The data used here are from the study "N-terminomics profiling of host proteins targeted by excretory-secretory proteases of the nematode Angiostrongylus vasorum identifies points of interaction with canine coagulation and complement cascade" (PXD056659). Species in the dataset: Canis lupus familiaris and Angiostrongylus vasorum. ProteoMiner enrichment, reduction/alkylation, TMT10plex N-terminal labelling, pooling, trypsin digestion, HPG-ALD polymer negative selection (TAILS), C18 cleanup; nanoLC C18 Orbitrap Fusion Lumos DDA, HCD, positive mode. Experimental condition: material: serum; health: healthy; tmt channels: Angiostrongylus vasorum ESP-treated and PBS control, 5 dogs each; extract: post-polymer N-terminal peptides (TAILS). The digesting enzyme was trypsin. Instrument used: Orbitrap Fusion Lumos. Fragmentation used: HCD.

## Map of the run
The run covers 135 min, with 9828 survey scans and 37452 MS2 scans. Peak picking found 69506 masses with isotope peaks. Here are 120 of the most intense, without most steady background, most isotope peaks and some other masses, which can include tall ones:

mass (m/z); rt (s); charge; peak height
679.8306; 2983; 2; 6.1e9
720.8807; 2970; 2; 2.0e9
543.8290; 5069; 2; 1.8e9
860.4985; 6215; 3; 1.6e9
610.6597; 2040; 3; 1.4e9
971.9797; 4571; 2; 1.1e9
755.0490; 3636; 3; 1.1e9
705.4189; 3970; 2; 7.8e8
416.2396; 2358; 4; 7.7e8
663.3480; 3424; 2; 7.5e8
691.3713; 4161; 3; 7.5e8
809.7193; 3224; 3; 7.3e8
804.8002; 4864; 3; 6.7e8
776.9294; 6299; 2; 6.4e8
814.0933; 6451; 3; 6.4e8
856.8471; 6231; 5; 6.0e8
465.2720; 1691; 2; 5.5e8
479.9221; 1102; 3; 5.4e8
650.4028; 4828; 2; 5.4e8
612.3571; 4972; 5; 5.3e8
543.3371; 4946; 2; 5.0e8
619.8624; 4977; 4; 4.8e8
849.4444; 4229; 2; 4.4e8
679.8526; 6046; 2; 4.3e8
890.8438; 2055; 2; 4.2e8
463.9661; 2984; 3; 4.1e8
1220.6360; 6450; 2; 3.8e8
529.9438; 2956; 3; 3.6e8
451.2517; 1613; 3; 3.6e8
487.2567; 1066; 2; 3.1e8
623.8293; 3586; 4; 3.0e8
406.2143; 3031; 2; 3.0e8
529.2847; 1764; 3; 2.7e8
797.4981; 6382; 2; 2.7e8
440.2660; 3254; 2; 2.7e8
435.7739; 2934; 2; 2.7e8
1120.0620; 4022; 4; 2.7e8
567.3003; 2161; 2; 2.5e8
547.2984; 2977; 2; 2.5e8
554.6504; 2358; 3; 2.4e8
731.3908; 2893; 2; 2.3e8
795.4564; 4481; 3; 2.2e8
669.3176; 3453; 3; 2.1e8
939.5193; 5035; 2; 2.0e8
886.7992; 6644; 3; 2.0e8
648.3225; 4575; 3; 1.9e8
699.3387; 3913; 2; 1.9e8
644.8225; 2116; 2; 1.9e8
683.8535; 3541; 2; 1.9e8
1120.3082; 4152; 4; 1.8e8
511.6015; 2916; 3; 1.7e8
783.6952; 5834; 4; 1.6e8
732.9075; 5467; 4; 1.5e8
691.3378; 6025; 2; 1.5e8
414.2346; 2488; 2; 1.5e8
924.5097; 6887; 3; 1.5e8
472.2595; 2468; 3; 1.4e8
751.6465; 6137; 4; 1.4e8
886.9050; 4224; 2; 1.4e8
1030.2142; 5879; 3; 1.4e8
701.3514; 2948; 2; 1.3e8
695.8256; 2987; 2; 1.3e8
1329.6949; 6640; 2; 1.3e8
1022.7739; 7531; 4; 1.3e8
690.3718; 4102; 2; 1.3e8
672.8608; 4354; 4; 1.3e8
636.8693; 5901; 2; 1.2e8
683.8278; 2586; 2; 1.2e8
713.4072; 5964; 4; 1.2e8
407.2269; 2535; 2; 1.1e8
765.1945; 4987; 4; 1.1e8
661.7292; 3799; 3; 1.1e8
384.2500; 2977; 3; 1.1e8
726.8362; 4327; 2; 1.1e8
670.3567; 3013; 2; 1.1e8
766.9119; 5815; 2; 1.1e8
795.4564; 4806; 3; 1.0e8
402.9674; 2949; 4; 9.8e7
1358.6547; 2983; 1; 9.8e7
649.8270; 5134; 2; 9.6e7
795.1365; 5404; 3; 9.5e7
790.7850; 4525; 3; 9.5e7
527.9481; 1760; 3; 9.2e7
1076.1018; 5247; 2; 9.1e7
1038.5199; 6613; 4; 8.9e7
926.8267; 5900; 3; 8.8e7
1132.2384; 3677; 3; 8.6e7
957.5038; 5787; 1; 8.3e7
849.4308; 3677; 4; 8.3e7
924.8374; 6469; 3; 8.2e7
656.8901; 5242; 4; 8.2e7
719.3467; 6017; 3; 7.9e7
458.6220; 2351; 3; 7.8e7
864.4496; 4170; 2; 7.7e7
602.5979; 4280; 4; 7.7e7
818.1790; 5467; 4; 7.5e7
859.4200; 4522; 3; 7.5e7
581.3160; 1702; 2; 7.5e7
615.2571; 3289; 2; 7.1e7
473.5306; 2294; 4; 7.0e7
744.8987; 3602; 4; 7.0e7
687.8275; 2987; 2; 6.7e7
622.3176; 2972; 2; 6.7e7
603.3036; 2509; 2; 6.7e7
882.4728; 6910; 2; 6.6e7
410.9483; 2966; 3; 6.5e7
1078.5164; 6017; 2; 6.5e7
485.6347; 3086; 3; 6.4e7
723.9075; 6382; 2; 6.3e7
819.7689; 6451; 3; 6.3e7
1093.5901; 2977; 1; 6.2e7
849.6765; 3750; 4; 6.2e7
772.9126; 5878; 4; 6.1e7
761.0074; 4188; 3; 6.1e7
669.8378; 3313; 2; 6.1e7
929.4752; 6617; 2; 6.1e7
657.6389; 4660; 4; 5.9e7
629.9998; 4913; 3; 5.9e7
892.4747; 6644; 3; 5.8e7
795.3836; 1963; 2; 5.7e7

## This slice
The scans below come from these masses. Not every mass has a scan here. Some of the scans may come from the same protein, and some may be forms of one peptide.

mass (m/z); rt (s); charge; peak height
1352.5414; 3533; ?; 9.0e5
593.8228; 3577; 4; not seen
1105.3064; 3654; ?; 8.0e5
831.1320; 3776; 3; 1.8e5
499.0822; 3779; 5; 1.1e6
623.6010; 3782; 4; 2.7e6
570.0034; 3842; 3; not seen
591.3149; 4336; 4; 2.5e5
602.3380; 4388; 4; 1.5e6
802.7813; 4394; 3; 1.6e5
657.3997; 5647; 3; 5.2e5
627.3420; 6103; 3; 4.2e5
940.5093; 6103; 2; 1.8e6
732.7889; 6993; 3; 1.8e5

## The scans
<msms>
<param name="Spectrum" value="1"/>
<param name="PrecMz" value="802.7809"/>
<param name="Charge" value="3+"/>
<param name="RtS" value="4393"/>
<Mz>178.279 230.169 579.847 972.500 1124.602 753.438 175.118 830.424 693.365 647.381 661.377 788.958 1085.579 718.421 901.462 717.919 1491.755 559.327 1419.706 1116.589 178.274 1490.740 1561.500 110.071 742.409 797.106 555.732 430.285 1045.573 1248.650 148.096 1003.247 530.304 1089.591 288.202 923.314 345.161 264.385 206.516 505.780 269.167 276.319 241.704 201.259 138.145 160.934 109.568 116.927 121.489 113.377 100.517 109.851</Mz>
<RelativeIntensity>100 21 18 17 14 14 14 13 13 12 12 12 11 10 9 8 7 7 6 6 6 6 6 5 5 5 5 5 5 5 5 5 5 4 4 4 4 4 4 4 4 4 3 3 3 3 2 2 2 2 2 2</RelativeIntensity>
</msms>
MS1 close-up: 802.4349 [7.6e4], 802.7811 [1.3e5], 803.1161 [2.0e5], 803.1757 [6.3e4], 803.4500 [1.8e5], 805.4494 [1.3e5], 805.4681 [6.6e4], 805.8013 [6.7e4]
Possible peptides:
1. (+229.16)-SIEK(+229.16)AGNYLAAHYQNLR, secure
Protein: Complement C3 (C3, A0A8C0NYP3, Canis lupus)
Fragment ions:
ion	m/z
immonium H	110.071
y1+	175.118
cleaved tag	230.169
y2+	288.202
b2+	430.285
y4+	530.304
b3+	559.327
b7++	579.847
b8++	661.377
y5+	693.365
b9++	717.919
b9++ M+1	718.421
b10++	753.438
b11++	788.958
p-NH3+++	797.106
y6+	830.424
y7+	901.462
y8+	972.500
y16++	1045.573
y9+	1085.579
y10+	1248.650
y12+	1419.706
y13+	1490.740
y13+ M+1	1491.755

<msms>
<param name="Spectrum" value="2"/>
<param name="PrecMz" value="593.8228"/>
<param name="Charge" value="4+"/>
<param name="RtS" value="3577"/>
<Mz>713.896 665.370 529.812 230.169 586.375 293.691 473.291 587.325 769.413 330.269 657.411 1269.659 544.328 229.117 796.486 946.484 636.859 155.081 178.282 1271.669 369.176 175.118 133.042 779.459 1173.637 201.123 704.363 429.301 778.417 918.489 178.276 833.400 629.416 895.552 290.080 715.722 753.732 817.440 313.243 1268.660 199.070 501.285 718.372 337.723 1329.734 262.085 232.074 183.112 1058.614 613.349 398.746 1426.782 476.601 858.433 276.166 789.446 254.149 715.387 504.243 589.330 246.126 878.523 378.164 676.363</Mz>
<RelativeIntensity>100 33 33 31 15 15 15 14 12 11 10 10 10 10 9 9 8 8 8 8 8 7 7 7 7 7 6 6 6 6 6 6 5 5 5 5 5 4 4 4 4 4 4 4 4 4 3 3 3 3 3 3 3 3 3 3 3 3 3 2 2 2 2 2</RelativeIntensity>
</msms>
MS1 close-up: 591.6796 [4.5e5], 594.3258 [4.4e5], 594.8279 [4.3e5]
Possible peptides:
1. LDK(+229.16)AC(+57.02)EPGVDYVYK(+229.16)TR, secure
Protein: Complement C3 (C3, A0A8C0NYP3, Canis lupus)
Fragment ions:
ion	m/z
immonium C(cam)	133.042
int(PG)	155.081
y1+	175.118
a2+	201.123
b2+	229.117
cleaved tag	230.169
int(AC(+57.02))	232.074
int(PGV)	254.149
int(C(+57.02)E-CO)	262.085
y2+	276.166
int(C(+57.02)E)	290.080
b3++	293.691
int(PGVD)	369.176
int(VDY)	378.164
y4++	398.746
int(K(+229.16)A)	429.301
int(DK(+229.16))	473.291
y6++	529.812
int(DK(+229.16)A)	544.328
b3+	586.375
y7++	587.325
int(K(+229.16)AC(+57.02))	589.330
a4+	629.416
y8++	636.859
b4+	657.411
y9++	665.370
int(DK(+229.16)AC(+57.02))	704.363
y10++	713.896
y14+++	715.387
y14+++ M+1	715.722
int(K(+229.16)AC(+57.02)E)	718.372
y15+++	753.732
y11-H2O++	769.413
y11++	778.417
y4-NH3+	779.459
a5+	789.446
y4+	796.486
b5+	817.440
y12++	858.433
y5-NH3+	878.523
y5+	895.552
a6+	918.489
b6+	946.484
y6+	1058.614
y7+	1173.637
y9+	1329.734
y10+	1426.782

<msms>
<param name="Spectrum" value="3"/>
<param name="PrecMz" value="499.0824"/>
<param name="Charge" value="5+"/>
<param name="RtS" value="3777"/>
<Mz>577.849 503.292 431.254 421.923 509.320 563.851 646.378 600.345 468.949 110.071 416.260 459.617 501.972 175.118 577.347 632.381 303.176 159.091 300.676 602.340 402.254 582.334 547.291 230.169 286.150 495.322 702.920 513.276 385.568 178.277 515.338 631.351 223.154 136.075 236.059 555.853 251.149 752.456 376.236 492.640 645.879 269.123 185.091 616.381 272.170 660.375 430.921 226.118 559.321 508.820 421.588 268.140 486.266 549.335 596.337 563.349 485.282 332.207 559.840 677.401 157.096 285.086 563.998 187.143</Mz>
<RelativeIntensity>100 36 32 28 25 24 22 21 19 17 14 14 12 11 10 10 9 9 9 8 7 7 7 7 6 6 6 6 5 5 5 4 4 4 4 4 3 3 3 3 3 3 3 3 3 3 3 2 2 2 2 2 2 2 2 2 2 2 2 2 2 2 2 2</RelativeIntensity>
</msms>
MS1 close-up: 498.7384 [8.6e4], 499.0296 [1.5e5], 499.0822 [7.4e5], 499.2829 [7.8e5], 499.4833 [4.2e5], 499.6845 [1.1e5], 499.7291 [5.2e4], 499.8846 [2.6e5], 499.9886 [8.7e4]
Possible peptides:
1. (+229.16)-STEIK(+229.16)HHIVWDSPSLQR, secure
Protein: Complement C3 (C3, A0A8C0NYP3, Canis lupus)
Fragment ions:
ion	m/z
immonium H	110.071
int(SP-CO)	157.096
immonium W	159.091
y1+	175.118
int(SP)	185.091
int(HI-CO)	223.154
cleaved tag	230.169
int(HI)	251.149
y2-NH3+	286.150
y5++	300.676
y2+	303.176
b6+++	385.568
y3+	416.260
b7+++	431.254
b8+++	468.949
y4-H2O+	485.282
y4-NH3+	486.266
int(K(+229.16)H)	495.322
b9+++	501.972
y4+	503.292
b5++	509.320
b3+	547.291
b10+++	563.998
b6++	577.849
y5-H2O+	582.334
y5+	600.345
b11+++	602.340
b12+++	631.351
a4+	632.381
b7++	646.378
b4+	660.375
b8++	702.920
b9++	752.456

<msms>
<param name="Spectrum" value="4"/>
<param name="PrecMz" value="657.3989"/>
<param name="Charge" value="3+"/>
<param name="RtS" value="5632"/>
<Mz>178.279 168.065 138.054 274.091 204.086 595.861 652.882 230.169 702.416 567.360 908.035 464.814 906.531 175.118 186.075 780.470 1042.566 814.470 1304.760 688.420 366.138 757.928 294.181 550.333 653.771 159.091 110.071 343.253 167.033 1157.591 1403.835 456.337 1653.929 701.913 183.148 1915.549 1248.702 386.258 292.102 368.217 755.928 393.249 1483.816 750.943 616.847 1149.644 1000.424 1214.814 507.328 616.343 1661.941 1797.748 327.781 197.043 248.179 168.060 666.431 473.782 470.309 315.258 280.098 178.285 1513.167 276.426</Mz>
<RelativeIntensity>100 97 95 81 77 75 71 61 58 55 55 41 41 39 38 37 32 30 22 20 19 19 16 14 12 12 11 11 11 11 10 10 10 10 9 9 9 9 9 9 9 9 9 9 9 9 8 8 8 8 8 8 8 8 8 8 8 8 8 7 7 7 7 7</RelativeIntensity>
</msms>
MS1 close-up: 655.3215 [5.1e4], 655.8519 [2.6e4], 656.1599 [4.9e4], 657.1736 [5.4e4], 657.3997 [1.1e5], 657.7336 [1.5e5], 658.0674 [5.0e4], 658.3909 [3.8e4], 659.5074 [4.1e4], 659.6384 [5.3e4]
Possible peptides:
1. (+229.16)-LLK(+229.16)DFDNVPPVVR, secure
Protein: Complement C3 (C3, A0A8C0NYP3, Canis lupus)
Fragment ions:
ion	m/z
y1+	175.118
cleaved tag	230.169
int(VPP)	294.181
a1+	315.258
b1+	343.253
int(VPPV)	393.249
b2+	456.337
b4++	464.814
y4+	470.309
y5-NH3+	550.333
y5+	567.360
b6++	595.861
b7++	652.882
y6+	666.431
b8++	702.416
b9++	750.943
y11++	757.928
y7+	780.470
y12++	814.470
y9+	1042.566
y10+	1157.591
b7+	1304.760
b8+	1403.835

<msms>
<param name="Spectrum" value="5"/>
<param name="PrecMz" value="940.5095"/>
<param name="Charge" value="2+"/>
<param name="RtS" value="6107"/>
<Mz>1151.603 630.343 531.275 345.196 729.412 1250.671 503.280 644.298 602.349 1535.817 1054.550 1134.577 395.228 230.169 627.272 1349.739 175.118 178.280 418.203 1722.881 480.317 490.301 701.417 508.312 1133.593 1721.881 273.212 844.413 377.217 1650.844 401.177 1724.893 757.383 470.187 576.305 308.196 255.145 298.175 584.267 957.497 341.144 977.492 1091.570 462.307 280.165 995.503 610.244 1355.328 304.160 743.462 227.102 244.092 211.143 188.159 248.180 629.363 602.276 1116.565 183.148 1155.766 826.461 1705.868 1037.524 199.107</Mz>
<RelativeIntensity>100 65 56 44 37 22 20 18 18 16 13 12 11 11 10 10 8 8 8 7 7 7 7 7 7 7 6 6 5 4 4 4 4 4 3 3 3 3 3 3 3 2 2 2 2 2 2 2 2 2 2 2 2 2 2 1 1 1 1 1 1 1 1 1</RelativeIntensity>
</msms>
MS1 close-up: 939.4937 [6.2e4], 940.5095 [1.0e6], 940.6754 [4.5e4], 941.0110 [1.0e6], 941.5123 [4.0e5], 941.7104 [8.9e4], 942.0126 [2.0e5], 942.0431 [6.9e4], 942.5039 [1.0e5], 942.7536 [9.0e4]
Possible peptides:
1. (+229.16)-DWVVPPLSIPENER, secure
Protein: hydroxyisourate hydrolase (LOC489647, A0A8C0MZB2, Canis lupus)
Fragment ions:
ion	m/z
y1+	175.118
int(PL-CO)	183.148
int(PE-CO)	199.107
int(PL)	211.143
int(PE)	227.102
cleaved tag	230.169
int(EN)	244.092
int(PLS-H2O)	280.165
int(PLS)	298.175
y2+	304.160
int(PPL)	308.196
int(PEN)	341.144
b1+	345.196
int(PPLS)	395.228
y3-NH3+	401.177
y3+	418.203
int(PENE)	470.187
a2+	503.280
int(PPLSI)	508.312
b2+	531.275
y10++	576.305
a3+	602.349
y5-NH3+	627.272
b3+	630.343
y5+	644.298
a4+	701.417
b4+	729.412
y6+	757.383
b5+	826.461
y7+	844.413
y8+	957.497
y9-NH3+	1037.524
y9+	1054.550
y10-H2O+	1133.593
y10-NH3+	1134.577
y10+	1151.603
y11+	1250.671
y12+	1349.739
y13+	1535.817

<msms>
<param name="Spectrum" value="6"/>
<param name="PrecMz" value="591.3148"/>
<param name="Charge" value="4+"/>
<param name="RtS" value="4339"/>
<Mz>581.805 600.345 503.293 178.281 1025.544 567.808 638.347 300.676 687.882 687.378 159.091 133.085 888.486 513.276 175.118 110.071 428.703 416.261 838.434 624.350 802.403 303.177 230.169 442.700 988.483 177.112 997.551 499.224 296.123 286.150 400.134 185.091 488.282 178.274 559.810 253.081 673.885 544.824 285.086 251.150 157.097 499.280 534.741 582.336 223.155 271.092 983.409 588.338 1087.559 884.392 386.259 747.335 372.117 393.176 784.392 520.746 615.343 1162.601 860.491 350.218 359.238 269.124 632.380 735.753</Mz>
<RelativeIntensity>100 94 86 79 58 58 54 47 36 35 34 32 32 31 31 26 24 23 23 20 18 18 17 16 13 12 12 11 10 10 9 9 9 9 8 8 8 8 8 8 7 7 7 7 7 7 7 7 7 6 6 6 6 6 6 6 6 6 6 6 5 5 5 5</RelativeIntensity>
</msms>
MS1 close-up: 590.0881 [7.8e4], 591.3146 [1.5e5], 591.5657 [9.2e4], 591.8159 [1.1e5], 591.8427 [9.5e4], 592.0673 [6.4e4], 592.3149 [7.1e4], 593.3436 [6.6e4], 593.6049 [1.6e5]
Relative to scan 3, this peptide measures about 129.15 Da lighter. Shared peaks include scan 3's y1+, y2+, y3+, y4+, y5+ and y5++. Shifted by that mass, divided by the ion's charge: scan 3's b6++ to 513.276, b7++ to 581.805, b8++ to 638.347, b9++ to 687.882.
Possible peptides:
1. (+229.16)-STEIK(+100.02)HHIVWDSPSLQR, probable
Protein: Complement C3 (C3, A0A8C0NYP3, Canis lupus)
Fragment ions:
ion	m/z
immonium H	110.071
int(SP-CO)	157.097
immonium W	159.091
y1+	175.118
int(SP)	185.091
int(HI-CO)	223.155
cleaved tag	230.169
int(HI)	251.150
y2-NH3+	286.150
y5++	300.676
y2+	303.177
int(HIV)	350.218
y3+	416.261
y4+	503.293
b6++	513.276
b7++	581.805
y5-H2O+	582.336
y5+	600.345
b8++	638.347
y6+	687.378
b9++	687.882
y7-H2O+	784.392
y7+	802.403
b11++	838.434
a5+	860.491
b5+	888.486
y8+	988.483
a6+	997.551
b6+	1025.544
y9+	1087.559
b7+	1162.601

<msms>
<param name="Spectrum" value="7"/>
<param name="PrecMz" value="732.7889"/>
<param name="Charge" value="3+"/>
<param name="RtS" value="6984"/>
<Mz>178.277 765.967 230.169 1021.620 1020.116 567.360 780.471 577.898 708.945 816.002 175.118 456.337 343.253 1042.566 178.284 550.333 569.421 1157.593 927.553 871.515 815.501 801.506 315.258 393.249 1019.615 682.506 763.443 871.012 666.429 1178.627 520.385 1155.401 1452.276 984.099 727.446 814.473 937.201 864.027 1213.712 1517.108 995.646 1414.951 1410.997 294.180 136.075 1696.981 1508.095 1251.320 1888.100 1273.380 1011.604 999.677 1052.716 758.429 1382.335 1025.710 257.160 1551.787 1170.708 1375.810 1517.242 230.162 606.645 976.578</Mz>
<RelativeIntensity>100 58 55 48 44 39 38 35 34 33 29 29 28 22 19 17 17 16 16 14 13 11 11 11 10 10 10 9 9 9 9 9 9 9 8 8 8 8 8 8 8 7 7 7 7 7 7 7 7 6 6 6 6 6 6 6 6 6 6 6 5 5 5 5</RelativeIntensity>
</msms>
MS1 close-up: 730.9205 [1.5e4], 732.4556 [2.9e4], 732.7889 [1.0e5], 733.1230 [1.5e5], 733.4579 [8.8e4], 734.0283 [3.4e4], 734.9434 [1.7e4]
Compared with scan 4, this peptide measures about 226.17 Da heavier. The peaks in common include scan 4's b2+, y1+, y5+, y6+, y7+, y9+, y10+ and y12++. Moved by the same mass, divided by the ion's charge: that scan's b4++ to 577.898 (b6++ here), b6++ to 708.945 (b8++ here), b7++ to 765.967 (b9++ here), b8++ to 815.501 (b10++ here), b9++ to 864.027 (b11++ here).
Possible peptides:
1. (+229.16)-LLLLK(+229.16)DFDNVPPVVR, secure
Protein: Complement C3 (C3, A0A8C0NYP3, Canis lupus)
Fragment ions:
ion	m/z
y1+	175.118
cleaved tag	230.169
y2-NH3+	257.160
int(VPP)	294.180
a1+	315.258
b1+	343.253
int(VPPV)	393.249
b2+	456.337
b5++	520.385
y5-NH3+	550.333
y5+	567.360
b3+	569.421
b6++	577.898
y6+	666.429
b4+	682.506
b8++	708.945
y7-NH3+	763.443
b9++	765.967
y7+	780.471
y12++	814.473
b10++	815.501
b11++	864.027
y13++	871.012
y13++ M+1	871.515
y14++	927.553
y9+	1042.566
y10+	1157.593

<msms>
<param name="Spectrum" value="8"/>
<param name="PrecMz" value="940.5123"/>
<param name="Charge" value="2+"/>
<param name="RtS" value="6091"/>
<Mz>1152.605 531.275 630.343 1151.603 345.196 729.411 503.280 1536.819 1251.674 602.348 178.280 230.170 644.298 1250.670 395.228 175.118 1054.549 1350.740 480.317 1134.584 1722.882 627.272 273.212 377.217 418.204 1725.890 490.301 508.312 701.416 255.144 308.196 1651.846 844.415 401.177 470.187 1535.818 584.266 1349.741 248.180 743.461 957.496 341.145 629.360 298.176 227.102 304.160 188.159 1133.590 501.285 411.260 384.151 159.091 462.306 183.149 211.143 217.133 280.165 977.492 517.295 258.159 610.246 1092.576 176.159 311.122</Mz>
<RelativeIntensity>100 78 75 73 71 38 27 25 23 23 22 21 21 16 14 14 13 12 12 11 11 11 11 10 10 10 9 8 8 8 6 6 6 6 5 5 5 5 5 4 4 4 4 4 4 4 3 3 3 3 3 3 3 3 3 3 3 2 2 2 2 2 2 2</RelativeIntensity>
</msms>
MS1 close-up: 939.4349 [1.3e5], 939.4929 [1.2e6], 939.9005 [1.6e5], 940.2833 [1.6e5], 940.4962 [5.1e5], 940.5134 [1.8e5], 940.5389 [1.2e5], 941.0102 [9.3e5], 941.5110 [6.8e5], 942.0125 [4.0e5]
Same precursor as scan 5 and at about the same time. Shared peaks include that scan's y5+, y7+, y8+, y9+, y10+, y11+, y12+ and y13+.
Possible peptides:
1. (+229.16)-DWVVPPLSIPENER, secure
Protein: hydroxyisourate hydrolase (LOC489647, A0A8C0MZB2, Canis lupus)
Fragment ions:
ion	m/z
immonium W	159.091
y1+	175.118
int(PL-CO)	183.149
int(PL)	211.143
int(PE)	227.102
cleaved tag	230.170
int(PLS-H2O)	280.165
int(PLS)	298.176
y2+	304.160
int(PPL)	308.196
int(PEN)	341.145
b1+	345.196
int(PPLS)	395.228
y3-NH3+	401.177
int(PLSI)	411.260
y3+	418.204
int(PENE)	470.187
a2+	503.280
int(PPLSI)	508.312
b2+	531.275
a3+	602.348
y5-NH3+	627.272
b3+	630.343
y5+	644.298
a4+	701.416
b4+	729.411
y7+	844.415
y8+	957.496
y9+	1054.549
y10-H2O+	1133.590
y10-NH3+	1134.584
y10+	1151.603
y10+ M+1	1152.605
y11+	1250.670
y11+ M+1	1251.674
y12+	1349.741
y13+	1535.818

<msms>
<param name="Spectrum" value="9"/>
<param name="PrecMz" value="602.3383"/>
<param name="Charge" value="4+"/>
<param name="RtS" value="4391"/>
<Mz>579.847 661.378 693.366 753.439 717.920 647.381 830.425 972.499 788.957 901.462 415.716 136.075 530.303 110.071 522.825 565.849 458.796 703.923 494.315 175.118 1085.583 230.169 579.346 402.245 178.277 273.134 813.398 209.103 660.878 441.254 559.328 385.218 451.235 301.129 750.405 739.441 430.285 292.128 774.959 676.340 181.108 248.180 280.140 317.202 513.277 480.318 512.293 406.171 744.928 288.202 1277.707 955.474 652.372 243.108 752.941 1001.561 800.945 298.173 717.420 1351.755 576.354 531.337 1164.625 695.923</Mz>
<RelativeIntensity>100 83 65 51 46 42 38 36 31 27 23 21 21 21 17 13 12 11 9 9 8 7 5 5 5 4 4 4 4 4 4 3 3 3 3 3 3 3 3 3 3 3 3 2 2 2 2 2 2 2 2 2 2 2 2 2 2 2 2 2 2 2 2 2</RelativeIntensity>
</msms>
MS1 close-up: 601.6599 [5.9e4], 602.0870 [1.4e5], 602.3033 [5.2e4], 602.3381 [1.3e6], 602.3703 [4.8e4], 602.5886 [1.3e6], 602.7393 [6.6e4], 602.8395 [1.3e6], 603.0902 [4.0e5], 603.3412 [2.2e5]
The same neutral mass as scan 1, in a different charge state and at about the same time. Recurring here: that scan's y1+, y2+, y4+, y5+, y6+, y7+, y8+ and y9+.
Possible peptides:
1. (+229.16)-SIEK(+229.16)AGNYLAAHYQNLR, secure
Protein: Complement C3 (C3, A0A8C0NYP3, Canis lupus)
Fragment ions:
ion	m/z
immonium H	110.071
immonium Y	136.075
y1+	175.118
int(AH-CO)	181.108
int(AH)	209.103
cleaved tag	230.169
int(QN)	243.108
int(HY-CO)	273.134
int(AAH)	280.140
y2+	288.202
int(YQ)	292.128
int(HY)	301.129
b1+	317.202
y3-NH3+	385.218
y3+	402.245
int(YQN)	406.171
y6++	415.716
b2+	430.285
y7++	451.235
b4++	458.796
b5++	494.315
y4-H2O+	512.293
y4-NH3+	513.277
b6++	522.825
y4+	530.303
a3+	531.337
b3+	559.328
b7++	579.847
b8-H2O++	652.372
b8++	661.378
y5-NH3+	676.340
y5+	693.366
b9++	717.920
b10-NH3++	744.928
b10++	753.439
b11++	788.957
y6-NH3+	813.398
y6+	830.425
y7+	901.462
y8-NH3+	955.474
y8+	972.499
y9+	1085.583

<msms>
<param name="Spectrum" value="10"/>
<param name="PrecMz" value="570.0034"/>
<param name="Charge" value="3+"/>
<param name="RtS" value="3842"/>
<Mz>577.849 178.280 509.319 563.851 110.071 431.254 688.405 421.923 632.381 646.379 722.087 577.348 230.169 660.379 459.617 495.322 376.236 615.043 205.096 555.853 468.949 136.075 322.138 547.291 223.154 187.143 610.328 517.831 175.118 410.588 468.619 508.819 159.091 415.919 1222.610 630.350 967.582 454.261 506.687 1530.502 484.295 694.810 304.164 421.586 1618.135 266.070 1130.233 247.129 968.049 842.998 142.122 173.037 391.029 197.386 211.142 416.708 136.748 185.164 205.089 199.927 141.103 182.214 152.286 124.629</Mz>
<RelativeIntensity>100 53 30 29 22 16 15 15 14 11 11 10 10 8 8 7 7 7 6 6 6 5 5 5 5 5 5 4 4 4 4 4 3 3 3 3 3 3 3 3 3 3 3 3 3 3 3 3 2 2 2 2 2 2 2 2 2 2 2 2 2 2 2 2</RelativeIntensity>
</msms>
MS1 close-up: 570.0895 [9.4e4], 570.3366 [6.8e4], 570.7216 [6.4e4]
Compared with scan 3, the neutral mass is about 783.39 Da lighter. Recurring here: scan 3's b3+, b4+, b5++, b6++ and b7++.
Possible peptides:
1. (+229.16)-STEIK(+229.16)HHIVW, secure
Protein: Complement C3 (C3, A0A8C0NYP3, Canis lupus)
Fragment ions:
ion	m/z
immonium H	110.071
immonium W	159.091
y1+	205.096
cleaved tag	230.169
y2+	304.164
b5++	509.319
b3+	547.291
b6++	577.849
a4+	632.381
b7++	646.379
b4+	660.379

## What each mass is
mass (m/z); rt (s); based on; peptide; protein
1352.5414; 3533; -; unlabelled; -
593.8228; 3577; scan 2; LDK(+229.16)AC(+57.02)EPGVDYVYK(+229.16)TR; Complement C3 (A0A8C0NYP3)
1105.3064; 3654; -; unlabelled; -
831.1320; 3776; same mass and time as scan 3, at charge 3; (+229.16)-STEIK(+229.16)HHIVWDSPSLQR; Complement C3 (A0A8C0NYP3)
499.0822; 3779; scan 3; (+229.16)-STEIK(+229.16)HHIVWDSPSLQR; Complement C3 (A0A8C0NYP3)
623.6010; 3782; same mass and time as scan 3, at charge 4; (+229.16)-STEIK(+229.16)HHIVWDSPSLQR; Complement C3 (A0A8C0NYP3)
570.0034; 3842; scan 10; (+229.16)-STEIK(+229.16)HHIVW; Complement C3 (A0A8C0NYP3)
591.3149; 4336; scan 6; (+229.16)-STEIK(+100.02)HHIVWDSPSLQR; Complement C3 (A0A8C0NYP3)
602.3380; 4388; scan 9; (+229.16)-SIEK(+229.16)AGNYLAAHYQNLR; Complement C3 (A0A8C0NYP3)
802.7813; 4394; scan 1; (+229.16)-SIEK(+229.16)AGNYLAAHYQNLR; Complement C3 (A0A8C0NYP3)
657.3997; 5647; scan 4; (+229.16)-LLK(+229.16)DFDNVPPVVR; Complement C3 (A0A8C0NYP3)
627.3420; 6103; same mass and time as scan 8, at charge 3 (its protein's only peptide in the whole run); (+229.16)-DWVVPPLSIPENER; hydroxyisourate hydrolase (A0A8C0MZB2) (rests on one peptide)
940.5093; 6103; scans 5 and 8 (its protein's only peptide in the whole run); (+229.16)-DWVVPPLSIPENER; hydroxyisourate hydrolase (A0A8C0MZB2) (rests on one peptide)
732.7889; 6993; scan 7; (+229.16)-LLLLK(+229.16)DFDNVPPVVR; Complement C3 (A0A8C0NYP3)

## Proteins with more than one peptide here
- Scans 1, 2, 3, 4, 6, 7, 9 and 10: 6 peptides of Complement C3 (C3, A0A8C0NYP3, Canis lupus). These scans cover residues 1218-1234, 1290-1304, 1354-1370 and 1583-1598 of its 1713 residues.